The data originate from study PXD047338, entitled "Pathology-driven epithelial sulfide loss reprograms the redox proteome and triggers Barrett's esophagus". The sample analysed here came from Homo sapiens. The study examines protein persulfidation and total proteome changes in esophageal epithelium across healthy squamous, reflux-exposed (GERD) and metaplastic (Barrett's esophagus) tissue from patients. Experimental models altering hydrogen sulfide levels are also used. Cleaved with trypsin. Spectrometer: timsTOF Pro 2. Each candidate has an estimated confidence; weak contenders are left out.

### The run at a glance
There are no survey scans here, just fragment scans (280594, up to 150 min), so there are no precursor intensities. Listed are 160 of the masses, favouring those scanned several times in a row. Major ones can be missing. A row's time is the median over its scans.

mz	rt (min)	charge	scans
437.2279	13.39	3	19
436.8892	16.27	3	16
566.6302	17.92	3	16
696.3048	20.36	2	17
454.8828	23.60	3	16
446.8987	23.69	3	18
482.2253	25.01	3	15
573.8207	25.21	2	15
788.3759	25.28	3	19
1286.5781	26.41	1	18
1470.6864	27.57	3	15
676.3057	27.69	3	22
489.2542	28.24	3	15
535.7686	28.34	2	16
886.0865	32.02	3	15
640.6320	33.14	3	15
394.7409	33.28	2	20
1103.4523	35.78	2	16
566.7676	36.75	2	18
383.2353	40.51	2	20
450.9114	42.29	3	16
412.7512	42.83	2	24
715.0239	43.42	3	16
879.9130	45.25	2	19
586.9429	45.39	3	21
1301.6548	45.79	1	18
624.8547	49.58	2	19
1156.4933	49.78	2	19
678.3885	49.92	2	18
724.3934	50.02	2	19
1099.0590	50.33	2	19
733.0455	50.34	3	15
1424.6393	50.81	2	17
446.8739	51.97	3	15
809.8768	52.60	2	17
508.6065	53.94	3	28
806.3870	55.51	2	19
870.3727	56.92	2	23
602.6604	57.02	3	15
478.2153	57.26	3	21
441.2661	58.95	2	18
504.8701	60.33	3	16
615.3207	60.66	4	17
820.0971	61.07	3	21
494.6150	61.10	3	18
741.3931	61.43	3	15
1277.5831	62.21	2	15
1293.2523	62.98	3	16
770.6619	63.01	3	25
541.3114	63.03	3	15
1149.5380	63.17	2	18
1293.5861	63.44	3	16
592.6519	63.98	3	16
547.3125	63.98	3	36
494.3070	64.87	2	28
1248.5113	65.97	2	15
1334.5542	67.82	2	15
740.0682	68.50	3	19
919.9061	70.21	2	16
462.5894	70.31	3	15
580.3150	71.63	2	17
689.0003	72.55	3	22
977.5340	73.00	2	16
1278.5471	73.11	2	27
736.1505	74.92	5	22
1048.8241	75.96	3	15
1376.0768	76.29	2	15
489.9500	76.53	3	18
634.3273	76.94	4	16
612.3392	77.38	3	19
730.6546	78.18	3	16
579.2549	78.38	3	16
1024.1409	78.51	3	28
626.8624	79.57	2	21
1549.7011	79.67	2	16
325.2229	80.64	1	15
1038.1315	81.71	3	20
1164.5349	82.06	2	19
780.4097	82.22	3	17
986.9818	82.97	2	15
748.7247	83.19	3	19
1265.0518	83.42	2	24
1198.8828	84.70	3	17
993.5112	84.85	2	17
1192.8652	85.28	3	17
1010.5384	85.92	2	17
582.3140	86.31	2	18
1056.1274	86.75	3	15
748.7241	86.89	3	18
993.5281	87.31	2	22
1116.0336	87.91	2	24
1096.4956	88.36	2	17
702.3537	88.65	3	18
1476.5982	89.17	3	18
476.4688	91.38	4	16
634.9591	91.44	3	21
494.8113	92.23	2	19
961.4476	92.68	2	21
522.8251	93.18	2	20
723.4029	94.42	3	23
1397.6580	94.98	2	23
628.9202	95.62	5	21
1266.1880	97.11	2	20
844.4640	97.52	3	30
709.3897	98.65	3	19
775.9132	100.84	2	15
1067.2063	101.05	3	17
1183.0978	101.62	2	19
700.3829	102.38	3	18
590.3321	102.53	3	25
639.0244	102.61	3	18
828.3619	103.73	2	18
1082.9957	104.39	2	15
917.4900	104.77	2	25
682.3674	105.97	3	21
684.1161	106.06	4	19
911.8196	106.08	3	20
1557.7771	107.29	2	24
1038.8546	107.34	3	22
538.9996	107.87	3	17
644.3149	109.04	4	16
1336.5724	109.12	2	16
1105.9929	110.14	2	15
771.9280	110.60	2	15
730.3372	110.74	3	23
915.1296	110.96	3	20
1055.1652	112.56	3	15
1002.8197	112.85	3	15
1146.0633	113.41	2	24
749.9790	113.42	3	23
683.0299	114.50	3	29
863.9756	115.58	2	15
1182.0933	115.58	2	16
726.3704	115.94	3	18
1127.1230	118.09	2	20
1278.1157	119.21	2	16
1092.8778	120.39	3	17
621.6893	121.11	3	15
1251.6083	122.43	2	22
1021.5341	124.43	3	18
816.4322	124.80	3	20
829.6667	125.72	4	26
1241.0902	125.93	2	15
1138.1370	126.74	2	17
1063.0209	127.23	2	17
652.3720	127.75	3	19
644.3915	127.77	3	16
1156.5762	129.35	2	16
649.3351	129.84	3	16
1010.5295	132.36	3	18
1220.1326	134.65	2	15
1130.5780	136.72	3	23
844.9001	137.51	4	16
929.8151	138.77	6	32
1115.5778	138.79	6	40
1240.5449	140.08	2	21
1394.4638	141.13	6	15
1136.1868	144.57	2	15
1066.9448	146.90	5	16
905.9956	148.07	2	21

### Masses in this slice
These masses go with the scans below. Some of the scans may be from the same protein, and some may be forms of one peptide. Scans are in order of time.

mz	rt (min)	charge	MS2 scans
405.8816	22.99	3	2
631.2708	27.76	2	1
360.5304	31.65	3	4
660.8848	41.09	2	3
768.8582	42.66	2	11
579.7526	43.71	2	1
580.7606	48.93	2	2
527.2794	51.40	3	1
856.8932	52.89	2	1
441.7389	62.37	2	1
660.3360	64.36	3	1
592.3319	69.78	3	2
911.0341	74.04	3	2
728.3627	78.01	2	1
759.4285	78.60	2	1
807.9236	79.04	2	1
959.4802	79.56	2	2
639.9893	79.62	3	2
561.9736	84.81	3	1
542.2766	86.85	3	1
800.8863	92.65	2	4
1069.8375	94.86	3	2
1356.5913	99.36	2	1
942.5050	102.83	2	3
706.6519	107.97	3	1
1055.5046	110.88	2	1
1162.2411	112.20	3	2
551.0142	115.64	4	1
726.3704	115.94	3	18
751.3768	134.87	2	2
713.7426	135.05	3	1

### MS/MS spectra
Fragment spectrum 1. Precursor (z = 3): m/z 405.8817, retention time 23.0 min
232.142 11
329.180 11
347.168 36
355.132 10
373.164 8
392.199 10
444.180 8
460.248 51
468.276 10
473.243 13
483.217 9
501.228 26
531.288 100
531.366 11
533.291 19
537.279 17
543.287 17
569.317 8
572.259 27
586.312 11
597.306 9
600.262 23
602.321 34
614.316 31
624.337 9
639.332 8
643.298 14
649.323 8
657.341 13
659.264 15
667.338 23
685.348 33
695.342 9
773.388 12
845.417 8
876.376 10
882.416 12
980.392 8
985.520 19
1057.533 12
Candidate sequences:
- IKEN(+0.98)GAAALDGR 95%
From: Synaptojanin-2-binding protein (SYNJ2BP, P57105)
Ions assigned:
232.142 11 y2
329.180 11 none
347.168 36 y3
355.132 10 none
373.164 8 none
392.199 10 none
444.180 8 none
460.248 51 y4
468.276 10 none
473.243 13 none
483.217 9 none
501.228 26 none
531.288 100 y5
531.366 11 none
533.291 19 none
537.279 17 none
543.287 17 b5
569.317 8 none
572.259 27 none
586.312 11 none
597.306 9 none
600.262 23 none
602.321 34 y6
614.316 31 b6
624.337 9 none
639.332 8 none
643.298 14 none
649.323 8 none
657.341 13 none
659.264 15 none
667.338 23 b7-H2O
685.348 33 b7
695.342 9 none
773.388 12 none
845.417 8 y9
876.376 10 none
882.416 12 none
980.392 8 none
985.520 19 none
1057.533 12 none

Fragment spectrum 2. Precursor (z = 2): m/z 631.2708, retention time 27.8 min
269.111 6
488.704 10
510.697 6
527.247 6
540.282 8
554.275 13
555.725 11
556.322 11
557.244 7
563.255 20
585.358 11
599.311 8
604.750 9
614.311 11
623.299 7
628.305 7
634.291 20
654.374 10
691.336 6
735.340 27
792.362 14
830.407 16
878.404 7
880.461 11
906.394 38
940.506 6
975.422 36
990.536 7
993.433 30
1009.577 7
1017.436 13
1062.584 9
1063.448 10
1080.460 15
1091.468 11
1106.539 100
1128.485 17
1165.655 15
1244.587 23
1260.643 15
Candidate sequences:
- RGSFDATGNSSY 99%
From: Desmoplakin (DSP, P15924)
Ions assigned:
269.111 6 y2
488.704 10 b10-NH3++
510.697 6 none
527.247 6 none
540.282 8 none
554.275 13 none
555.725 11 none
556.322 11 none
557.244 7 none
563.255 20 b5
585.358 11 none
599.311 8 none
604.750 9 none
614.311 11 none
623.299 7 none
628.305 7 none
634.291 20 b6
654.374 10 none
691.336 6 none
735.340 27 b7
792.362 14 b8
830.407 16 none
878.404 7 a9
880.461 11 none
906.394 38 b9
940.506 6 none
975.422 36 b10-H2O
990.536 7 none
993.433 30 b10
1009.577 7 none
1017.436 13 none
1062.584 9 none
1063.448 10 b11-NH3
1080.460 15 b11
1091.468 11 none
1106.539 100 none
1128.485 17 none
1165.655 15 none
1244.587 23 none
1260.643 15 none

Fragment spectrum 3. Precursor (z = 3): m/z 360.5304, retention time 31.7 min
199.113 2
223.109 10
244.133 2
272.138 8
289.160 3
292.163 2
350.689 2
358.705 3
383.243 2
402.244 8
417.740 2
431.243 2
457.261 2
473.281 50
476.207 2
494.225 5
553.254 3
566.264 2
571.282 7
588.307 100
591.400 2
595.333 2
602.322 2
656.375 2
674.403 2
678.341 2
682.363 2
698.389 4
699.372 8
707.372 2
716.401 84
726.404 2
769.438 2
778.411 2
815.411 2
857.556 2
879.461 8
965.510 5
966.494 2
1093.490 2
Candidate sequences:
- ISYKDAINR 99%
From: Desmoplakin (DSP, P15924)
Ions assigned:
199.113 2 none
223.109 10 none
244.133 2 none
272.138 8 none
289.160 3 y2
292.163 2 int YK
350.689 2 none
358.705 3 y6++
383.243 2 none
402.244 8 y3
417.740 2 none
431.243 2 none
457.261 2 none
473.281 50 y4
476.207 2 none
494.225 5 int SYKD
553.254 3 none
566.264 2 none
571.282 7 y5-NH3
588.307 100 y5
591.400 2 none
595.333 2 none
602.322 2 none
656.375 2 none
674.403 2 none
678.341 2 b6
682.363 2 none
698.389 4 y6-H2O
699.372 8 y6-NH3
707.372 2 none
716.401 84 y6
726.404 2 none
769.438 2 none
778.411 2 none
815.411 2 none
857.556 2 none
879.461 8 y7
965.510 5 none
966.494 2 y8
1093.490 2 none

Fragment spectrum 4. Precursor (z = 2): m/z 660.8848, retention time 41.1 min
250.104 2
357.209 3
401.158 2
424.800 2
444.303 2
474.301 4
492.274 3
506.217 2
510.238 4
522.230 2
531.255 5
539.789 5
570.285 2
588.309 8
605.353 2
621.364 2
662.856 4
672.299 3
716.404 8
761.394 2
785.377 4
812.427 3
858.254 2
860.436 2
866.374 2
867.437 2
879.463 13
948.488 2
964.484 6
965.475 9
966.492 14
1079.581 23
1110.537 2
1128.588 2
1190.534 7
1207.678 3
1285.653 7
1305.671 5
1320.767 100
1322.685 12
Against scan 3, this peptide measures about 241.19 Da heavier. The peaks in common include that scan's y5, y6, y7 and y8.
Candidate sequences:
- LKISYKDAINR 99%
From: Desmoplakin (DSP, P15924)
Ions assigned:
250.104 2 none
357.209 3 none
401.158 2 none
424.800 2 none
444.303 2 none
474.301 4 none
492.274 3 none
506.217 2 none
510.238 4 none
522.230 2 none
531.255 5 none
539.789 5 none
570.285 2 none
588.309 8 y5
605.353 2 none
621.364 2 none
662.856 4 none
672.299 3 none
716.404 8 y6
761.394 2 none
785.377 4 none
812.427 3 none
858.254 2 none
860.436 2 none
866.374 2 none
867.437 2 none
879.463 13 y7
948.488 2 y8-H2O
964.484 6 none
965.475 9 none
966.492 14 y8
1079.581 23 y9
1110.537 2 none
1128.588 2 none
1190.534 7 none
1207.678 3 y10
1285.653 7 none
1305.671 5 none
1320.767 100 precursor
1322.685 12 none

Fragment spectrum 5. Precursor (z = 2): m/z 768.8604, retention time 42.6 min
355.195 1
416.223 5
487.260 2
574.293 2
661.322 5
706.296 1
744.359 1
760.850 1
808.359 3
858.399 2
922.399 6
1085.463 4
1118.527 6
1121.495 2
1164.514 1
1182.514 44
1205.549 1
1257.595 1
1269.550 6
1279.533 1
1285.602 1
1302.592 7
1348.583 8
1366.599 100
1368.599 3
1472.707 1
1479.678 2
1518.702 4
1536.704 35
Candidate sequences:
- GLPSPYNM(+15.99)SSAPGSR 99%
From: Desmoplakin (DSP, P15924)
Ions assigned:
355.195 1 b4
416.223 5 y4
487.260 2 y5
574.293 2 y6
661.322 5 y7
706.296 1 none
744.359 1 y8-CH4SO
760.850 1 none
808.359 3 y8
858.399 2 y9-CH4SO
922.399 6 y9
1085.463 4 y10
1118.527 6 none
1121.495 2 b11
1164.514 1 y11-H2O
1182.514 44 y11
1205.549 1 y12-CH4SO
1257.595 1 none
1269.550 6 y12
1279.533 1 none
1285.602 1 none
1302.592 7 none
1348.583 8 y13-H2O
1366.599 100 y13
1368.599 3 none
1472.707 1 none
1479.678 2 y14
1518.702 4 none
1536.704 35 precursor

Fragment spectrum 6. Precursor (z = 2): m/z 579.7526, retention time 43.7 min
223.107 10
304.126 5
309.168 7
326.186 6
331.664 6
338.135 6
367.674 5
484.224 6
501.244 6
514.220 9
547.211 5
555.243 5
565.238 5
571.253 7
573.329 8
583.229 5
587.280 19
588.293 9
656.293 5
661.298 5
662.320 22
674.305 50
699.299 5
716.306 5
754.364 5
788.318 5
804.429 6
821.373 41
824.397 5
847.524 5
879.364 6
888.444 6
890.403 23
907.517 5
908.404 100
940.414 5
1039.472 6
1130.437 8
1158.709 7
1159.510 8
Candidate sequences:
- SYSFSSSSIGH 99%
From: Desmoplakin (DSP, P15924)
Ions assigned:
223.107 10 a2
304.126 5 none
309.168 7 none
326.186 6 y3
331.664 6 none
338.135 6 b3
367.674 5 none
484.224 6 none
501.244 6 none
514.220 9 none
547.211 5 none
555.243 5 none
565.238 5 none
571.253 7 precursor-NH3++
573.329 8 none
583.229 5 none
587.280 19 y6
588.293 9 none
656.293 5 y7-H2O
661.298 5 none
662.320 22 none
674.305 50 y7
699.299 5 none
716.306 5 none
754.364 5 none
788.318 5 none
804.429 6 none
821.373 41 y8
824.397 5 none
847.524 5 none
879.364 6 none
888.444 6 none
890.403 23 y9-H2O
907.517 5 none
908.404 100 y9
940.414 5 none
1039.472 6 none
1130.437 8 none
1158.709 7 none
1159.510 8 none

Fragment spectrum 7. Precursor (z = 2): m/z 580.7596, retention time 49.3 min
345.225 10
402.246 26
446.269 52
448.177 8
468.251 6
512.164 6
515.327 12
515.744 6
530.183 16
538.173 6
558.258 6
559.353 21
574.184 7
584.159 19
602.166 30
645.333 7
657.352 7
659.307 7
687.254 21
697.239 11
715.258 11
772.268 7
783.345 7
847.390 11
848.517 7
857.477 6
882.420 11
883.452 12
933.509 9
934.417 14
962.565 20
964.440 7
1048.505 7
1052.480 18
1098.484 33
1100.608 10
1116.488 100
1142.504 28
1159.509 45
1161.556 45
Candidate sequences:
- SM(+15.99)VEDITGLR + an aluminium ion in place of three protons (+23.958 Da) (site open) 35%
- none of these 65%
From: Desmoplakin (DSP, P15924), if the peptide is right
Ions assigned:
345.225 10 y3
402.246 26 none
446.269 52 y4
448.177 8 none
468.251 6 none
512.164 6 none
515.327 12 none
515.744 6 none
530.183 16 none
538.173 6 b5-CH4SO
558.258 6 none
559.353 21 y5
574.184 7 none
584.159 19 b5-H2O
602.166 30 b5
645.333 7 none
657.352 7 y6-NH3
659.307 7 none
687.254 21 a6
697.239 11 b6-H2O
715.258 11 b6
772.268 7 none
783.345 7 none
847.390 11 none
848.517 7 none
857.477 6 none
882.420 11 none
883.452 12 none
933.509 9 none
934.417 14 none
962.565 20 none
964.440 7 none
1048.505 7 none
1052.480 18 none
1098.484 33 none
1100.608 10 none
1116.488 100 none
1142.504 28 none
1159.509 45 none
1161.556 45 none

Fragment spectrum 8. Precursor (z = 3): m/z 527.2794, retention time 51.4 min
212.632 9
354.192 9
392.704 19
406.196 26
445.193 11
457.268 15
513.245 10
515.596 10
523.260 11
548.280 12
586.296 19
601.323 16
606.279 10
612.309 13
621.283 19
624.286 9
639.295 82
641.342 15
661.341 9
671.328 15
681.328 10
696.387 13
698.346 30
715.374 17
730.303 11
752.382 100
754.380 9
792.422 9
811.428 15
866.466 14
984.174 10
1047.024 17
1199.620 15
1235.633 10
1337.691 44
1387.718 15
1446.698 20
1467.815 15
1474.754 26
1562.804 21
Candidate sequences:
- NKTKENILEEFSK 99%
From: Heterogeneous nuclear ribonucleoprotein R (HNRNPR, O43390)
Ions assigned:
212.632 9 none
354.192 9 none
392.704 19 none
406.196 26 none
445.193 11 none
457.268 15 none
513.245 10 none
515.596 10 none
523.260 11 none
548.280 12 none
586.296 19 none
601.323 16 b5
606.279 10 none
612.309 13 none
621.283 19 y5-H2O
624.286 9 none
639.295 82 y5
641.342 15 none
661.341 9 none
671.328 15 none
681.328 10 none
696.387 13 none
698.346 30 b6-NH3
715.374 17 b6
730.303 11 none
752.382 100 y6
754.380 9 none
792.422 9 none
811.428 15 b7-NH3
866.466 14 none
984.174 10 none
1047.024 17 none
1199.620 15 b10
1235.633 10 none
1337.691 44 y11
1387.718 15 none
1446.698 20 none
1467.815 15 none
1474.754 26 none
1562.804 21 none

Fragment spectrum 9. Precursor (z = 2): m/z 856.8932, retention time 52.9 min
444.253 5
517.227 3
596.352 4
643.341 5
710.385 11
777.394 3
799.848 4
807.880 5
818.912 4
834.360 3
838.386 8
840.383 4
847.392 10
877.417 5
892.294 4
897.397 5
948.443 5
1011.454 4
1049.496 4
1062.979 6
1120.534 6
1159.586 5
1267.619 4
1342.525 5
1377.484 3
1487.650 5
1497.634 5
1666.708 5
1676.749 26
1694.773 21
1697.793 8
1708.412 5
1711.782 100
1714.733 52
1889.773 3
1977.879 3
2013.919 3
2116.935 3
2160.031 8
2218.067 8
Candidate sequences:
- NLM(+15.99)AFATASM(+15.99)AQPATR 90%
From: Ribonuclease P protein subunit p25 (RPP25, Q9BUL9)
Ions assigned:
444.253 5 y4
517.227 3 none
596.352 4 none
643.341 5 y6
710.385 11 none
777.394 3 none
799.848 4 none
807.880 5 none
818.912 4 none
834.360 3 none
838.386 8 none
840.383 4 none
847.392 10 none
877.417 5 y8
892.294 4 none
897.397 5 none
948.443 5 y9
1011.454 4 none
1049.496 4 y10
1062.979 6 none
1120.534 6 y11
1159.586 5 none
1267.619 4 y12
1342.525 5 none
1377.484 3 none
1487.650 5 none
1497.634 5 none
1666.708 5 none
1676.749 26 none
1694.773 21 none
1697.793 8 none
1708.412 5 none
1711.782 100 none
1714.733 52 none
1889.773 3 none
1977.879 3 none
2013.919 3 none
2116.935 3 none
2160.031 8 none
2218.067 8 none

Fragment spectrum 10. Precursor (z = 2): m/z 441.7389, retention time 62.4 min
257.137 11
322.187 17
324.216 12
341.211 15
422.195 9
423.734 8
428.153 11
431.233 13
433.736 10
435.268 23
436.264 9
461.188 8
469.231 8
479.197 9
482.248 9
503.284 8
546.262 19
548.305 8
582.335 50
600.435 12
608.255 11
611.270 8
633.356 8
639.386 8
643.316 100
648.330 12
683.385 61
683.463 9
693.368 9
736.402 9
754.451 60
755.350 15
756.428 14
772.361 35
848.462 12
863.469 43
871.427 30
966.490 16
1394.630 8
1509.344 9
Candidate sequences:
- QATFLFR 80%
- none of these 20%
From: UAP56-interacting factor (FYTTD1, Q96QD9), if the peptide is right
Ions assigned:
257.137 11 none
322.187 17 y2
324.216 12 none
341.211 15 none
422.195 9 none
423.734 8 none
428.153 11 none
431.233 13 none
433.736 10 none
435.268 23 y3
436.264 9 none
461.188 8 none
469.231 8 none
479.197 9 none
482.248 9 none
503.284 8 none
546.262 19 none
548.305 8 none
582.335 50 y4
600.435 12 none
608.255 11 none
611.270 8 none
633.356 8 none
639.386 8 none
643.316 100 none
648.330 12 none
683.385 61 y5
683.463 9 none
693.368 9 none
736.402 9 y6-H2O
754.451 60 none
755.350 15 none
756.428 14 none
772.361 35 none
848.462 12 none
863.469 43 none
871.427 30 none
966.490 16 none
1394.630 8 none
1509.344 9 none

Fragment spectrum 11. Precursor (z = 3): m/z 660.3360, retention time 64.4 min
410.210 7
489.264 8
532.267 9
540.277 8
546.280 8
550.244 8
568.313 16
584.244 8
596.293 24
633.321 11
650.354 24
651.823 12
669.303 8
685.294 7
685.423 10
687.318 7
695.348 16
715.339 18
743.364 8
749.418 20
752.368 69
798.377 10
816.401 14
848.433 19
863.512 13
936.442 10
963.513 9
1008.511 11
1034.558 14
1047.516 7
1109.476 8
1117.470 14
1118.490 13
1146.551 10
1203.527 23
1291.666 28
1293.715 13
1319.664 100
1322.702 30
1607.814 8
Candidate sequences:
- FHSETLTEGDLVDLM(+15.99)KK 90%
From: Carbonyl reductase [NADPH] 3 (CBR3, O75828)
Ions assigned:
410.210 7 none
489.264 8 y8++
532.267 9 none
540.277 8 none
546.280 8 none
550.244 8 b10-H2O++
568.313 16 none
584.244 8 b5-H2O
596.293 24 none
633.321 11 y5-NH3
650.354 24 y5
651.823 12 none
669.303 8 none
685.294 7 none
685.423 10 y6-CH4SO
687.318 7 none
695.348 16 none
715.339 18 b6
743.364 8 none
749.418 20 y6
752.368 69 none
798.377 10 b7-H2O
816.401 14 b7
848.433 19 none
863.512 13 none
936.442 10 none
963.513 9 none
1008.511 11 none
1034.558 14 y9
1047.516 7 none
1109.476 8 none
1117.470 14 b10
1118.490 13 none
1146.551 10 y10-NH3
1203.527 23 none
1291.666 28 none
1293.715 13 none
1319.664 100 none
1322.702 30 none
1607.814 8 y14

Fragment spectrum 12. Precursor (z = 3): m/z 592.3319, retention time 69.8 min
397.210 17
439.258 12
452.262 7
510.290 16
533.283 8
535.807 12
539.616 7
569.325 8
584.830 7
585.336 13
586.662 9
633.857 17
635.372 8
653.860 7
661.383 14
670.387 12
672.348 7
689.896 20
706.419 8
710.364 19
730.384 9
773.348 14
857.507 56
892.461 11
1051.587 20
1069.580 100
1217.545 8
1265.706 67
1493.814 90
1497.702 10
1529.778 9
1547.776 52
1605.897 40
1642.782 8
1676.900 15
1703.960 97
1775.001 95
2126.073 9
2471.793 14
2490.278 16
Candidate sequences:
- APLDIPVPDPVKEKEK 99%
From: Proteasome activator complex subunit 1 (PSME1, Q06323)
Ions assigned:
397.210 17 b4
439.258 12 none
452.262 7 none
510.290 16 b5
533.283 8 y4
535.807 12 none
539.616 7 none
569.325 8 none
584.830 7 y10++
585.336 13 none
586.662 9 precursor-NH3+++
633.857 17 none
635.372 8 int PLDIPV
653.860 7 none
661.383 14 y5
670.387 12 none
672.348 7 none
689.896 20 y12++
706.419 8 b7
710.364 19 none
730.384 9 none
773.348 14 none
857.507 56 y7
892.461 11 none
1051.587 20 y9-H2O
1069.580 100 y9
1217.545 8 none
1265.706 67 y11
1493.814 90 y13
1497.702 10 none
1529.778 9 none
1547.776 52 none
1605.897 40 none
1642.782 8 none
1676.900 15 none
1703.960 97 y15
1775.001 95 none
2126.073 9 none
2471.793 14 none
2490.278 16 none

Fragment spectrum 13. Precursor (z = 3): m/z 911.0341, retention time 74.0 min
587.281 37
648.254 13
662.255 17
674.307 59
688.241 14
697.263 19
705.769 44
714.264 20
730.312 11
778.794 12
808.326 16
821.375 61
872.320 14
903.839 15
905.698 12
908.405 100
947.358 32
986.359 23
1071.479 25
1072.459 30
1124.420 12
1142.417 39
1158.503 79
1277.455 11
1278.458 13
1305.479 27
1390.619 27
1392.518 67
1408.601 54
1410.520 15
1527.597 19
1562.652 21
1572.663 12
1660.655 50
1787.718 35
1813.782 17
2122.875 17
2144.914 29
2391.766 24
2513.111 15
Compared with scan 6, the neutral mass is about 1572.59 Da heavier. The peaks in common include scan 6's y6, y7, y8 and y9.
Candidate sequences:
- RGS(+79.97)FDATGNSSYSYSYSFSSSSIGH 75%
- RGSFDAT(+79.97)GNSSYSYSYSFSSSSIGH 10%
- none of these 15%
Positional isomers that this scan does not fully resolve.
From: Desmoplakin (DSP, P15924), if the peptide is right
Ions assigned, assuming the first:
587.281 37 y6
648.254 13 none
662.255 17 b12++
674.307 59 y7
688.241 14 none
697.263 19 b13-NH3++
705.769 44 b13++
714.264 20 b6
730.312 11 none
778.794 12 b14-NH3++
808.326 16 none
821.375 61 y8
872.320 14 b8
903.839 15 b16-NH3++
905.698 12 none
908.405 100 y9
947.358 32 b17-NH3++
986.359 23 b9
1071.479 25 y10
1072.459 30 none
1124.420 12 none
1142.417 39 b11-H2O
1158.503 79 y11
1277.455 11 none
1278.458 13 none
1305.479 27 b12-H2O
1390.619 27 none
1392.518 67 b13-H2O
1408.601 54 y13
1410.520 15 b13
1527.597 19 none
1562.652 21 b15-H3PO4
1572.663 12 none
1660.655 50 b15
1787.718 35 none
1813.782 17 none
2122.875 17 none
2144.914 29 none
2391.766 24 none
2513.111 15 none

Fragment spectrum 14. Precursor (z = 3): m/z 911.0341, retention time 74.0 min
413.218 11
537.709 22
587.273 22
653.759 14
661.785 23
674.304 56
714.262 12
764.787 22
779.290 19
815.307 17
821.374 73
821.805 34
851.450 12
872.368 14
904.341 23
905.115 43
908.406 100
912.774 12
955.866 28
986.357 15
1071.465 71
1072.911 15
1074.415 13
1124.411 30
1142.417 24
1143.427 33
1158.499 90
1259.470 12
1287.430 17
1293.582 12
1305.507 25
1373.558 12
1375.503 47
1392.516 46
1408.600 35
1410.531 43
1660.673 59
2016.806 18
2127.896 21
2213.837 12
Against scan 6, this peptide measures about 1572.59 Da heavier. Recurring here: that scan's y6, y7, y8 and y9.
Candidate sequences:
- RGS(+79.97)FDATGNSSYSYSYSFSSSSIGH 95%
From: Desmoplakin (DSP, P15924)
Ions assigned:
413.218 11 y4
537.709 22 none
587.273 22 y6
653.759 14 none
661.785 23 none
674.304 56 y7
714.262 12 b6
764.787 22 none
779.290 19 none
815.307 17 b7
821.374 73 y8
821.805 34 b15-H2O++
851.450 12 none
872.368 14 none
904.341 23 none
905.115 43 none
908.406 100 y9
912.774 12 none
955.866 28 b17++
986.357 15 b9
1071.465 71 y10
1072.911 15 b19++
1074.415 13 none
1124.411 30 none
1142.417 24 b11-H2O
1143.427 33 b11-NH3
1158.499 90 y11
1259.470 12 y23++
1287.430 17 none
1293.582 12 none
1305.507 25 b12-H2O
1373.558 12 none
1375.503 47 none
1392.516 46 b13-H2O
1408.600 35 y13
1410.531 43 b13
1660.673 59 none
2016.806 18 none
2127.896 21 none
2213.837 12 b20-H2O

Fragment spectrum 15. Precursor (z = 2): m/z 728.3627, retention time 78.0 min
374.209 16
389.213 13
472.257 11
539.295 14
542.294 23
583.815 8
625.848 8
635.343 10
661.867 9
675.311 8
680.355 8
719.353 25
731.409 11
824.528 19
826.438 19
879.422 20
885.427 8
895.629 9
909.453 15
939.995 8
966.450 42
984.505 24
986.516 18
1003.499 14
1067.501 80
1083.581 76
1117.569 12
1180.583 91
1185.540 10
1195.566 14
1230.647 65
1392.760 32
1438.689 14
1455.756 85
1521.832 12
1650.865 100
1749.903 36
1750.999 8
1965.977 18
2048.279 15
Candidate sequences:
- FQLTSDEM(+15.99)SLLR 90%
From: Conserved oligomeric Golgi complex subunit 6 (COG6, Q9Y2V7)
Ions assigned:
374.209 16 none
389.213 13 b3
472.257 11 b4-H2O
539.295 14 none
542.294 23 none
583.815 8 none
625.848 8 none
635.343 10 y5
661.867 9 none
675.311 8 none
680.355 8 none
719.353 25 precursor-H2O++
731.409 11 none
824.528 19 none
826.438 19 none
879.422 20 y7
885.427 8 none
895.629 9 none
909.453 15 none
939.995 8 none
966.450 42 y8
984.505 24 none
986.516 18 none
1003.499 14 y9-CH4SO
1067.501 80 y9
1083.581 76 none
1117.569 12 none
1180.583 91 y10
1185.540 10 none
1195.566 14 none
1230.647 65 none
1392.760 32 none
1438.689 14 none
1455.756 85 none
1521.832 12 none
1650.865 100 none
1749.903 36 none
1750.999 8 none
1965.977 18 none
2048.279 15 none

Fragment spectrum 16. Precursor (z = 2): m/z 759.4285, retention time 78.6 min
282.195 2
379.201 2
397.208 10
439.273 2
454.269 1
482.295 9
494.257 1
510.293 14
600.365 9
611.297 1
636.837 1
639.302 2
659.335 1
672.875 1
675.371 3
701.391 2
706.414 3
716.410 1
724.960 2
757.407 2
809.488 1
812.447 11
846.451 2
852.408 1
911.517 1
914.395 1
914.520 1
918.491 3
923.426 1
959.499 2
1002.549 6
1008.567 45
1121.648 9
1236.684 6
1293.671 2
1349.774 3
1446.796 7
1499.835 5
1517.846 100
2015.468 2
Relative to scan 12, the neutral mass is about 257.13 Da lighter. The peaks in common include scan 12's b4, b5 and b7. Moved by the same mass: that scan's y7 to 600.365 (y5 here), y9 to 812.447 (y7 here), y11 to 1008.567 (y9 here), y13 to 1236.684 (y11 here).
Candidate sequences:
- APLDIPVPDPVKEK 99%
From: Proteasome activator complex subunit 1 (PSME1, Q06323)
Ions assigned:
282.195 2 none
379.201 2 b4-H2O
397.208 10 b4
439.273 2 none
454.269 1 none
482.295 9 a5
494.257 1 none
510.293 14 b5
600.365 9 y5
611.297 1 none
636.837 1 none
639.302 2 none
659.335 1 none
672.875 1 none
675.371 3 none
701.391 2 none
706.414 3 b7
716.410 1 none
724.960 2 none
757.407 2 none
809.488 1 none
812.447 11 y7
846.451 2 none
852.408 1 none
911.517 1 y8
914.395 1 none
914.520 1 none
918.491 3 b9
923.426 1 none
959.499 2 none
1002.549 6 none
1008.567 45 y9
1121.648 9 y10
1236.684 6 y11
1293.671 2 none
1349.774 3 y12
1446.796 7 y13
1499.835 5 none
1517.846 100 precursor
2015.468 2 none

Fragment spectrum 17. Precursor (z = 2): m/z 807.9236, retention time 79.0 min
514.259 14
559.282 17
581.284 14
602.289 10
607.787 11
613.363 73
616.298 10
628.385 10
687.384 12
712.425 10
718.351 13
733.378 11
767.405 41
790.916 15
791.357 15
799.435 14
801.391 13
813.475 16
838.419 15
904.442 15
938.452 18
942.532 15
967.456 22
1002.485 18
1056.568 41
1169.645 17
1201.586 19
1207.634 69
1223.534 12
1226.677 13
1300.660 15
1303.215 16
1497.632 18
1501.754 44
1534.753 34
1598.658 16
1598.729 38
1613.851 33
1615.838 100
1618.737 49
Candidate sequences:
- IQM(+15.99)GIDQTVPLLDR 99%
From: BLOC-1-related complex subunit 5 (BORCS5, Q969J3)
Ions assigned:
514.259 14 none
559.282 17 b5
581.284 14 none
602.289 10 none
607.787 11 none
613.363 73 y5
616.298 10 none
628.385 10 none
687.384 12 none
712.425 10 y6
718.351 13 none
733.378 11 none
767.405 41 none
790.916 15 none
791.357 15 none
799.435 14 none
801.391 13 none
813.475 16 y7
838.419 15 none
904.442 15 none
938.452 18 none
942.532 15 none
967.456 22 none
1002.485 18 b9
1056.568 41 y9
1169.645 17 y10
1201.586 19 none
1207.634 69 none
1223.534 12 none
1226.677 13 y11
1300.660 15 none
1303.215 16 none
1497.632 18 none
1501.754 44 y13
1534.753 34 none
1598.658 16 none
1598.729 38 none
1613.851 33 none
1615.838 100 none
1618.737 49 none

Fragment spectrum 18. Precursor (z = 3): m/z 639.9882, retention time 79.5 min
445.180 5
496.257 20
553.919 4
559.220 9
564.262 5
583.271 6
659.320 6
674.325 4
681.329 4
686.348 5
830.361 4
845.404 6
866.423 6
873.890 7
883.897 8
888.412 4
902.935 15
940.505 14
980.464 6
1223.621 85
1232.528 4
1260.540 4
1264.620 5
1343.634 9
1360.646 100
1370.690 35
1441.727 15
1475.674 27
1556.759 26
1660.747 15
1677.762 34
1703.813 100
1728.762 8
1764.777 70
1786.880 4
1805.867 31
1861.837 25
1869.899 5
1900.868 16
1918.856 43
Candidate sequences:
- ITFDAFPGEPDKELNPK 90%
From: Aminoacyl tRNA synthase complex-interacting multifunctional protein 1 (AIMP1, Q12904)
Ions assigned:
445.180 5 none
496.257 20 none
553.919 4 none
559.220 9 none
564.262 5 none
583.271 6 none
659.320 6 none
674.325 4 none
681.329 4 none
686.348 5 none
830.361 4 none
845.404 6 none
866.423 6 none
873.890 7 none
883.897 8 none
888.412 4 none
902.935 15 y16++
940.505 14 y8
980.464 6 none
1223.621 85 y11
1232.528 4 none
1260.540 4 none
1264.620 5 none
1343.634 9 none
1360.646 100 none
1370.690 35 y12
1441.727 15 y13
1475.674 27 none
1556.759 26 y14
1660.747 15 none
1677.762 34 none
1703.813 100 y15
1728.762 8 none
1764.777 70 none
1786.880 4 none
1805.867 31 none
1861.837 25 none
1869.899 5 none
1900.868 16 none
1918.856 43 none

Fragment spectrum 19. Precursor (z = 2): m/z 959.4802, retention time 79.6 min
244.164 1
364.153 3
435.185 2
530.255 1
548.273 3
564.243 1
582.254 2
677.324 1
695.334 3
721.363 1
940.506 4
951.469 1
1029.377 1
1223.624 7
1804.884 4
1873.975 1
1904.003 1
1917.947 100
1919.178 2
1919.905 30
Candidate sequences:
- ITFDAFPGEPDKELNPK 90%
From: Aminoacyl tRNA synthase complex-interacting multifunctional protein 1 (AIMP1, Q12904)
Ions assigned:
244.164 1 y2
364.153 3 none
435.185 2 none
530.255 1 b5-H2O
548.273 3 b5
564.243 1 none
582.254 2 none
677.324 1 b6-H2O
695.334 3 b6
721.363 1 y13++
940.506 4 y8
951.469 1 none
1029.377 1 none
1223.624 7 y11
1804.884 4 y16
1873.975 1 none
1904.003 1 none
1917.947 100 precursor
1919.178 2 none
1919.905 30 none

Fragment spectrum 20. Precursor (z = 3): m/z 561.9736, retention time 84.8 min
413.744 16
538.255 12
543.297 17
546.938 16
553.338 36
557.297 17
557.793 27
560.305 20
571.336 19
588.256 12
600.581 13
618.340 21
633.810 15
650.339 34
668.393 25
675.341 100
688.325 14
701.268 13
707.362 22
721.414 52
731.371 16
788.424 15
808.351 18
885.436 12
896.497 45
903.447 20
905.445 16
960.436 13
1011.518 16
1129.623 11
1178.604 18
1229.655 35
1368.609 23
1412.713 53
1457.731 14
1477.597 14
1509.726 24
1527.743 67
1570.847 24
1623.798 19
Candidate sequences:
- IKESLPIDIDQLSGR 99%
From: Oxidation resistance protein 1 (OXR1, Q8N573)
Ions assigned:
413.744 16 none
538.255 12 none
543.297 17 y5-NH3
546.938 16 none
553.338 36 b5-H2O
557.297 17 y10++
557.793 27 none
560.305 20 y5
571.336 19 b5
588.256 12 none
600.581 13 none
618.340 21 b11-NH3++
633.810 15 none
650.339 34 none
668.393 25 b6
675.341 100 y6
688.325 14 none
701.268 13 none
707.362 22 none
721.414 52 none
731.371 16 none
788.424 15 y7
808.351 18 none
885.436 12 y8-H2O
896.497 45 b8
903.447 20 y8
905.445 16 none
960.436 13 none
1011.518 16 none
1129.623 11 none
1178.604 18 none
1229.655 35 none
1368.609 23 none
1412.713 53 none
1457.731 14 none
1477.597 14 none
1509.726 24 none
1527.743 67 none
1570.847 24 y14
1623.798 19 none

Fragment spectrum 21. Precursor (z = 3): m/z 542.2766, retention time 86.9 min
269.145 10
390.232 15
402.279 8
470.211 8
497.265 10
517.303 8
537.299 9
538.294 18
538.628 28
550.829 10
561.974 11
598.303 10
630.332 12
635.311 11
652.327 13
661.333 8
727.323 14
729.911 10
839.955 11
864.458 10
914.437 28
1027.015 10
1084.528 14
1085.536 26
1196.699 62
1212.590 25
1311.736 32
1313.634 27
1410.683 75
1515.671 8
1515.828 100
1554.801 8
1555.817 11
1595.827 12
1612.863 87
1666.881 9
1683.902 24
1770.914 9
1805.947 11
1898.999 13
Candidate sequences:
- TLPTQGIDDFFKDK 98%
From: Cytochrome P450 4F12 (CYP4F12, Q9HCS2)
Ions assigned:
269.145 10 none
390.232 15 y3
402.279 8 none
470.211 8 none
497.265 10 none
517.303 8 none
537.299 9 y4
538.294 18 none
538.628 28 none
550.829 10 none
561.974 11 none
598.303 10 none
630.332 12 none
635.311 11 none
652.327 13 none
661.333 8 none
727.323 14 none
729.911 10 none
839.955 11 none
864.458 10 none
914.437 28 y7
1027.015 10 none
1084.528 14 y9
1085.536 26 none
1196.699 62 none
1212.590 25 y10
1311.736 32 none
1313.634 27 y11
1410.683 75 y12
1515.671 8 none
1515.828 100 none
1554.801 8 none
1555.817 11 none
1595.827 12 none
1612.863 87 none
1666.881 9 none
1683.902 24 none
1770.914 9 none
1805.947 11 none
1898.999 13 none

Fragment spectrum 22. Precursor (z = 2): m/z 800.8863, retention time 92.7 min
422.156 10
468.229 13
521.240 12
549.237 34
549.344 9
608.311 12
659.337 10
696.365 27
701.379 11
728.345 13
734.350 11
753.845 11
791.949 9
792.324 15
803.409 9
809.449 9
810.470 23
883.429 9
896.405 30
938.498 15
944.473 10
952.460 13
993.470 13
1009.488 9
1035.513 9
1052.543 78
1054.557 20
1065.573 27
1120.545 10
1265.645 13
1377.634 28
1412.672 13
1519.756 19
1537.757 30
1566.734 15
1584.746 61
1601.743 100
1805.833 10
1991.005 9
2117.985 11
Candidate sequences:
- TSM(+15.99)NVNEIFM(+15.99)AIAK 90%
From: Ras-related protein Rab-5A (RAB5A, P20339)
Ions assigned:
422.156 10 none
468.229 13 none
521.240 12 none
549.237 34 b5
549.344 9 none
608.311 12 none
659.337 10 none
696.365 27 y6
701.379 11 none
728.345 13 none
734.350 11 none
753.845 11 none
791.949 9 none
792.324 15 b7
803.409 9 none
809.449 9 y7
810.470 23 none
883.429 9 none
896.405 30 none
938.498 15 y8
944.473 10 none
952.460 13 none
993.470 13 none
1009.488 9 none
1035.513 9 y9-NH3
1052.543 78 y9
1054.557 20 none
1065.573 27 none
1120.545 10 none
1265.645 13 y11
1377.634 28 none
1412.672 13 y12
1519.756 19 none
1537.757 30 none
1566.734 15 none
1584.746 61 none
1601.743 100 none
1805.833 10 none
1991.005 9 none
2117.985 11 none

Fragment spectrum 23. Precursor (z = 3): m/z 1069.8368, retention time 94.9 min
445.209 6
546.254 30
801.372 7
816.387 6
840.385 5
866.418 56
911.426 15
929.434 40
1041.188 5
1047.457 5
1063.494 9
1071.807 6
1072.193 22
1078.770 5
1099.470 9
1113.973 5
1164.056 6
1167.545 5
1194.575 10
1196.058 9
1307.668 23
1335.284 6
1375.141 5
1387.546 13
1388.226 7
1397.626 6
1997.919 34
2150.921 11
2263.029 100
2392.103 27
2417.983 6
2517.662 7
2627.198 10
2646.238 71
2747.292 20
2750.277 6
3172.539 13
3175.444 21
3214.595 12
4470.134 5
Candidate sequences: no confident match

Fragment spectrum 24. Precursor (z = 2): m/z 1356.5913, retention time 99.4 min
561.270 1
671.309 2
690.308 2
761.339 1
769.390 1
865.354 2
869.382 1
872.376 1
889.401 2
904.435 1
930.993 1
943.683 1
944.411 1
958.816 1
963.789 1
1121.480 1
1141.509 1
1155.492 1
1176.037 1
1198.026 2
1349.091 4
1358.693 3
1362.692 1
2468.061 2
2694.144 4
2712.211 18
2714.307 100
Candidate sequences:
- AVDFQEAQSYADDNSLLFM(+31.99)ETSAK 35%
- none of these 65%
From: Ras-related protein Rab-5A (RAB5A, P20339), if the peptide is right
Ions assigned:
561.270 1 b5
671.309 2 none
690.308 2 b6
761.339 1 b7
769.390 1 none
865.354 2 none
869.382 1 none
872.376 1 b8-NH3
889.401 2 b8
904.435 1 none
930.993 1 none
943.683 1 none
944.411 1 none
958.816 1 none
963.789 1 none
1121.480 1 b10-H2O
1141.509 1 none
1155.492 1 none
1176.037 1 none
1198.026 2 none
1349.091 4 none
1358.693 3 none
1362.692 1 none
2468.061 2 none
2694.144 4 none
2712.211 18 precursor
2714.307 100 none

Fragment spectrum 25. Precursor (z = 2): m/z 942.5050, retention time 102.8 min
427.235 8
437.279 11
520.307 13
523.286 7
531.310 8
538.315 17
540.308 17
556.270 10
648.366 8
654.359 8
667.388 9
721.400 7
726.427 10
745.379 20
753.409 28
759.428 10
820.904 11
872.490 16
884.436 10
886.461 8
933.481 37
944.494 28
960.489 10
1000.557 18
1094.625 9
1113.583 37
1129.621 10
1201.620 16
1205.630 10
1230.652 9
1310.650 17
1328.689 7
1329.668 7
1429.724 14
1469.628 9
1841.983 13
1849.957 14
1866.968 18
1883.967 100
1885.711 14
Candidate sequences:
- VQAQLNTEQLLDDVVAK 90%
From: UAP56-interacting factor (FYTTD1, Q96QD9)
Ions assigned:
427.235 8 b4
437.279 11 none
520.307 13 none
523.286 7 b5-NH3
531.310 8 y5
538.315 17 none
540.308 17 b5
556.270 10 none
648.366 8 none
654.359 8 b6
667.388 9 none
721.400 7 none
726.427 10 none
745.379 20 none
753.409 28 none
759.428 10 y7
820.904 11 none
872.490 16 none
884.436 10 b8
886.461 8 none
933.481 37 none
944.494 28 none
960.489 10 none
1000.557 18 y9
1094.625 9 none
1113.583 37 none
1129.621 10 y10
1201.620 16 none
1205.630 10 none
1230.652 9 y11
1310.650 17 none
1328.689 7 none
1329.668 7 none
1429.724 14 none
1469.628 9 none
1841.983 13 none
1849.957 14 none
1866.968 18 none
1883.967 100 none
1885.711 14 none

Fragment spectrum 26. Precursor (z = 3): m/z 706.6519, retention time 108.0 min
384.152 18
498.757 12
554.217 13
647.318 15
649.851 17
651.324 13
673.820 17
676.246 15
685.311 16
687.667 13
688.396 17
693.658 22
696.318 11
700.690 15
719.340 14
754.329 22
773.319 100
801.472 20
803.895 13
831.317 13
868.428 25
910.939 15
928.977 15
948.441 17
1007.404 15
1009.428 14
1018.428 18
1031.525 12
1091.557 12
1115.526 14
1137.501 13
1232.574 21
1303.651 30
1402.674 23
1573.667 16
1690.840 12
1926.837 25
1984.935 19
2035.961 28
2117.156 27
Candidate sequences:
- TNGKEPELLEPIPYEFM(+15.99)A with an aluminium ion in place of three protons (+23.958 Da); the site is not settled 30%
- none of these 70%
From: Large ribosomal subunit protein eL21 (RPL21, P46778), if the peptide is right
Ions assigned:
384.152 18 y3
498.757 12 none
554.217 13 b5
647.318 15 none
649.851 17 none
651.324 13 none
673.820 17 none
676.246 15 none
685.311 16 none
687.667 13 none
688.396 17 none
693.658 22 none
696.318 11 none
700.690 15 none
719.340 14 none
754.329 22 none
773.319 100 y6
801.472 20 none
803.895 13 none
831.317 13 none
868.428 25 none
910.939 15 none
928.977 15 none
948.441 17 none
1007.404 15 none
1009.428 14 none
1018.428 18 none
1031.525 12 none
1091.557 12 none
1115.526 14 none
1137.501 13 none
1232.574 21 b11
1303.651 30 none
1402.674 23 none
1573.667 16 none
1690.840 12 none
1926.837 25 none
1984.935 19 none
2035.961 28 none
2117.156 27 none

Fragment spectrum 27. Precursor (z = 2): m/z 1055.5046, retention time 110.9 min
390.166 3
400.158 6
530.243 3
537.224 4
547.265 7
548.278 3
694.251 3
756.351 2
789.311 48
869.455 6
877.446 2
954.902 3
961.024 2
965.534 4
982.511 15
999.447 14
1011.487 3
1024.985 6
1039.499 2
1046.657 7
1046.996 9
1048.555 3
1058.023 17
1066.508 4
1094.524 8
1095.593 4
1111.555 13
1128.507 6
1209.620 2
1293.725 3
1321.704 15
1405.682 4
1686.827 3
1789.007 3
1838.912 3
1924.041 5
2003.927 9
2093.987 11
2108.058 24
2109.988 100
Candidate sequences:
- TNGKEPELLEPIPYEFM(+31.99)A 40%
- none of these 60%
From: Large ribosomal subunit protein eL21 (RPL21, P46778), if the peptide is right
Ions assigned:
390.166 3 int PYE
400.158 6 y3
530.243 3 none
537.224 4 none
547.265 7 none
548.278 3 none
694.251 3 none
756.351 2 b7
789.311 48 y6
869.455 6 none
877.446 2 none
954.902 3 none
961.024 2 none
965.534 4 none
982.511 15 b9
999.447 14 y8
1011.487 3 none
1024.985 6 none
1039.499 2 none
1046.657 7 none
1046.996 9 precursor-NH3++
1048.555 3 none
1058.023 17 none
1066.508 4 none
1094.524 8 b10-NH3
1095.593 4 none
1111.555 13 b10
1128.507 6 y9
1209.620 2 none
1293.725 3 none
1321.704 15 b12
1405.682 4 none
1686.827 3 none
1789.007 3 none
1838.912 3 none
1924.041 5 none
2003.927 9 b17-NH3
2093.987 11 none
2108.058 24 none
2109.988 100 precursor

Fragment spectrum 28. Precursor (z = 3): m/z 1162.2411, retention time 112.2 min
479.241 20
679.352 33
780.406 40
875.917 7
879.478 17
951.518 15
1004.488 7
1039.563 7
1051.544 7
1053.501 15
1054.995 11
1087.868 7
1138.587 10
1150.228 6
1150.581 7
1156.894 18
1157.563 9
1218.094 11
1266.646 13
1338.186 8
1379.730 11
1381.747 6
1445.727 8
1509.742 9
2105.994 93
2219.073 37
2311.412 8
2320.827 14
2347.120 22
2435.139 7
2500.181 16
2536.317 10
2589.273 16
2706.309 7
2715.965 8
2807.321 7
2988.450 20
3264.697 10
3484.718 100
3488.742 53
Candidate sequences:
- (-17.03)-QIPFPSGTPLHANSM(+15.99)VSENVIQSTAVTTVSSGTK 60%
- none of these 40%
From: Aminoacyl tRNA synthase complex-interacting multifunctional protein 1 (AIMP1, Q12904), if the peptide is right
Ions assigned:
479.241 20 y5
679.352 33 y7
780.406 40 y8
875.917 7 none
879.478 17 y9
951.518 15 none
1004.488 7 b10-NH3
1039.563 7 none
1051.544 7 y11
1053.501 15 b20++
1054.995 11 none
1087.868 7 none
1138.587 10 y12
1150.228 6 none
1150.581 7 none
1156.894 18 none
1157.563 9 none
1218.094 11 none
1266.646 13 y13
1338.186 8 none
1379.730 11 y14
1381.747 6 none
1445.727 8 none
1509.742 9 none
2105.994 93 b20
2219.073 37 b21
2311.412 8 none
2320.827 14 none
2347.120 22 b22
2435.139 7 none
2500.181 16 none
2536.317 10 none
2589.273 16 none
2706.309 7 none
2715.965 8 none
2807.321 7 none
2988.450 20 b29-H2O
3264.697 10 none
3484.718 100 precursor
3488.742 53 none

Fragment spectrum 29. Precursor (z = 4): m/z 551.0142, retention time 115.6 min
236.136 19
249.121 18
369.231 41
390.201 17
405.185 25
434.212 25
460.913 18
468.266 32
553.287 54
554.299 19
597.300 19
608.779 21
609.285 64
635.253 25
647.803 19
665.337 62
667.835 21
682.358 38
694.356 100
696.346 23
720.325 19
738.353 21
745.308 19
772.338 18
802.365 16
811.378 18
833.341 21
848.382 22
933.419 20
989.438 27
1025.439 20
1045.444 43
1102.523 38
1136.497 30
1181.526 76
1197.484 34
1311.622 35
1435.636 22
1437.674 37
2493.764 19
Candidate sequences:
- FLEFQYLTGGLVDPEVHGR plus an aluminium ion in place of three protons (+23.958 Da), site not determined 40%
- none of these 60%
From: Desmoplakin (DSP, P15924), if the peptide is right
Ions assigned:
236.136 19 none
249.121 18 none
369.231 41 none
390.201 17 b3
405.185 25 none
434.212 25 none
460.913 18 none
468.266 32 y4
553.287 54 none
554.299 19 none
597.300 19 y5
608.779 21 none
609.285 64 none
635.253 25 none
647.803 19 none
665.337 62 b5
667.835 21 none
682.358 38 none
694.356 100 y6
696.346 23 none
720.325 19 none
738.353 21 none
745.308 19 none
772.338 18 none
802.365 16 none
811.378 18 b6-NH3
833.341 21 y7
848.382 22 none
933.419 20 none
989.438 27 none
1025.439 20 none
1045.444 43 none
1102.523 38 y10
1136.497 30 none
1181.526 76 none
1197.484 34 none
1311.622 35 none
1435.636 22 none
1437.674 37 none
2493.764 19 none

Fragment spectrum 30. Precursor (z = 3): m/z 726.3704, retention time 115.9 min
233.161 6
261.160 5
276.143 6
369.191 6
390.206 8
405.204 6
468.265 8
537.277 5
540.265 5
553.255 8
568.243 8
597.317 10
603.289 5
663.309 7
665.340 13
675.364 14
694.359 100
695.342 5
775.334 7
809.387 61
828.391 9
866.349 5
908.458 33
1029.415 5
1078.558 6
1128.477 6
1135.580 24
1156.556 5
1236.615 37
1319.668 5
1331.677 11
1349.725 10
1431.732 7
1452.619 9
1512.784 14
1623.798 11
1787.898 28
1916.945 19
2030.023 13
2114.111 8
Candidate sequences:
- FLEFQYLTGGLVDPEVHGR 99%
From: Desmoplakin (DSP, P15924)
Ions assigned:
233.161 6 a2
261.160 5 b2
276.143 6 none
369.191 6 none
390.206 8 b3
405.204 6 y7++
468.265 8 y4
537.277 5 b4
540.265 5 none
553.255 8 none
568.243 8 int EFQY
597.317 10 y5
603.289 5 none
663.309 7 none
665.340 13 b5
675.364 14 y13++
694.359 100 y6
695.342 5 none
775.334 7 none
809.387 61 y7
828.391 9 b6
866.349 5 none
908.458 33 y8
1029.415 5 none
1078.558 6 y10
1128.477 6 none
1135.580 24 y11
1156.556 5 b10
1236.615 37 y12
1319.668 5 none
1331.677 11 none
1349.725 10 y13
1431.732 7 none
1452.619 9 none
1512.784 14 y14
1623.798 11 y15-NH3
1787.898 28 y16
1916.945 19 y17
2030.023 13 y18
2114.111 8 none

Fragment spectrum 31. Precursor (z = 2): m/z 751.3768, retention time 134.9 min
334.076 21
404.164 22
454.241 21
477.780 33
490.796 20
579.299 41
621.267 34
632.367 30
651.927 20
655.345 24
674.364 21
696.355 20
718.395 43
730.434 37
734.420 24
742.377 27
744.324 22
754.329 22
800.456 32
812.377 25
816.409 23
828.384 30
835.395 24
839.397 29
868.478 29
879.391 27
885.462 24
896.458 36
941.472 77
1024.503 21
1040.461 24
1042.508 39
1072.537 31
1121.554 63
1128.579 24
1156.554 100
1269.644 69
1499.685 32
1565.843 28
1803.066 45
Against scan 30, the neutral mass is about 675.35 Da lighter. Shared peaks include that scan's b6 and b10. Shifted by that mass: that scan's y13 to 674.364 (y7 here).
Candidate sequences:
- FLEFQYLTGGLVD 80%
- none of these 20%
From: Desmoplakin (DSP, P15924), if the peptide is right
Ions assigned:
334.076 21 none
404.164 22 none
454.241 21 none
477.780 33 none
490.796 20 none
579.299 41 none
621.267 34 none
632.367 30 none
651.927 20 none
655.345 24 none
674.364 21 y7
696.355 20 none
718.395 43 none
730.434 37 none
734.420 24 none
742.377 27 precursor-H2O++
744.324 22 none
754.329 22 none
800.456 32 none
812.377 25 none
816.409 23 none
828.384 30 b6
835.395 24 none
839.397 29 none
868.478 29 none
879.391 27 none
885.462 24 none
896.458 36 none
941.472 77 b7
1024.503 21 b8-H2O
1040.461 24 none
1042.508 39 b8
1072.537 31 none
1121.554 63 none
1128.579 24 none
1156.554 100 b10
1269.644 69 b11
1499.685 32 none
1565.843 28 none
1803.066 45 none

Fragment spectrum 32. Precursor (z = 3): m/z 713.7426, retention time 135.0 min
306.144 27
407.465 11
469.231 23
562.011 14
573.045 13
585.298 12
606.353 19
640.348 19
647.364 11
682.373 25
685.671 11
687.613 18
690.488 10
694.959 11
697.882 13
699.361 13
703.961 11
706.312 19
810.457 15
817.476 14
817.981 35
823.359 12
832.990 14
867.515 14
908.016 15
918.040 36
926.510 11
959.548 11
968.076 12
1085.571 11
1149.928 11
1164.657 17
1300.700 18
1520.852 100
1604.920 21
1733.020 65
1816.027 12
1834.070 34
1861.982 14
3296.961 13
Candidate sequences:
- LKPEIKDVIEQLNLVTTW 65%
- none of these 35%
From: Proteasome activator complex subunit 1 (PSME1, Q06323), if the peptide is right
Ions assigned:
306.144 27 y2
407.465 11 none
469.231 23 none
562.011 14 none
573.045 13 none
585.298 12 none
606.353 19 none
640.348 19 none
647.364 11 b11++
682.373 25 int PEIKDV
685.671 11 none
687.613 18 none
690.488 10 none
694.959 11 none
697.882 13 none
699.361 13 none
703.961 11 none
706.312 19 none
810.457 15 none
817.476 14 b14++
817.981 35 none
823.359 12 none
832.990 14 none
867.515 14 none
908.016 15 none
918.040 36 none
926.510 11 none
959.548 11 b17-NH3++
968.076 12 b17++
1085.571 11 y9-H2O
1149.928 11 none
1164.657 17 none
1300.700 18 none
1520.852 100 b13
1604.920 21 none
1733.020 65 b15
1816.027 12 b16-H2O
1834.070 34 b16
1861.982 14 none
3296.961 13 none

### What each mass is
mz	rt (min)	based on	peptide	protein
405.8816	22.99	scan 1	IKEN(+0.98)GAAALDGR	SYNJ2BP
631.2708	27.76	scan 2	RGSFDATGNSSY	DSP
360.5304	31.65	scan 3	ISYKDAINR	DSP
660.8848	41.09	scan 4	LKISYKDAINR	DSP
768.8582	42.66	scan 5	GLPSPYNM(+15.99)SSAPGSR	DSP
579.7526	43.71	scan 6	SYSFSSSSIGH	DSP
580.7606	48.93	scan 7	SM(+15.99)VEDITGLR with an aluminium ion in place of three protons (+23.958 Da); the site is not settled (only a guess)	DSP, if the peptide is right
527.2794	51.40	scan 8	NKTKENILEEFSK	HNRNPR
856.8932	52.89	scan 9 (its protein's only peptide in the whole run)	NLM(+15.99)AFATASM(+15.99)AQPATR	RPP25 (rests on one peptide)
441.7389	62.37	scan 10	QATFLFR (uncertain)	FYTTD1, if the peptide is right
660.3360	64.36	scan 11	FHSETLTEGDLVDLM(+15.99)KK	CBR3
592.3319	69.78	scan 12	APLDIPVPDPVKEKEK	PSME1
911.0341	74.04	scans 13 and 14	RGS(+79.97)FDATGNSSYSYSYSFSSSSIGH	DSP
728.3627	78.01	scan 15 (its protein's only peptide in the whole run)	FQLTSDEM(+15.99)SLLR	COG6 (rests on one peptide)
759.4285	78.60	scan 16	APLDIPVPDPVKEK	PSME1
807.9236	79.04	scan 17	IQM(+15.99)GIDQTVPLLDR	BORCS5
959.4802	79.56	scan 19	ITFDAFPGEPDKELNPK	AIMP1
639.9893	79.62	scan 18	ITFDAFPGEPDKELNPK	AIMP1
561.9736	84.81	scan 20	IKESLPIDIDQLSGR	OXR1
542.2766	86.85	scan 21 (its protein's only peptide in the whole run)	TLPTQGIDDFFKDK	CYP4F12 (rests on one peptide)
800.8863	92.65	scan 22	TSM(+15.99)NVNEIFM(+15.99)AIAK	RAB5A
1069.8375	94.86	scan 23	unknown	-
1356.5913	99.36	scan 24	AVDFQEAQSYADDNSLLFM(+31.99)ETSAK (only a guess)	RAB5A, if the peptide is right
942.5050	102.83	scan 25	VQAQLNTEQLLDDVVAK	FYTTD1
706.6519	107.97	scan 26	TNGKEPELLEPIPYEFM(+15.99)A plus an aluminium ion in place of three protons (+23.958 Da), site not determined (only a guess)	RPL21, if the peptide is right
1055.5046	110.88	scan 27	TNGKEPELLEPIPYEFM(+31.99)A (only a guess)	RPL21, if the peptide is right
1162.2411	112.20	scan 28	(-17.03)-QIPFPSGTPLHANSM(+15.99)VSENVIQSTAVTTVSSGTK (uncertain)	AIMP1, if the peptide is right
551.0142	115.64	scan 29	FLEFQYLTGGLVDPEVHGR, carrying an aluminium ion in place of three protons (+23.958 Da) at an undetermined site (only a guess)	DSP, if the peptide is right
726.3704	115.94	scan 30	FLEFQYLTGGLVDPEVHGR	DSP
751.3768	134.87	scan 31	FLEFQYLTGGLVD (uncertain)	DSP, if the peptide is right
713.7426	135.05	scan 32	LKPEIKDVIEQLNLVTTW (uncertain)	PSME1, if the peptide is right

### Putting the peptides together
- Scans 2, 3, 4, 5, 6, 14 and 30: 7 peptides of Desmoplakin (DSP, P15924). These scans cover residues 2726-2744, 2781-2791, 2812-2826 and 2847-2871 of its 2871 residues. Scans 7, 13, 29 and 31 may belong here too.
- Scans 12 and 16: 2 peptides of Proteasome activator complex subunit 1 (PSME1, Q06323). These scans cover residues 59-74 of its 249 residues. Scan 32 may belong here too.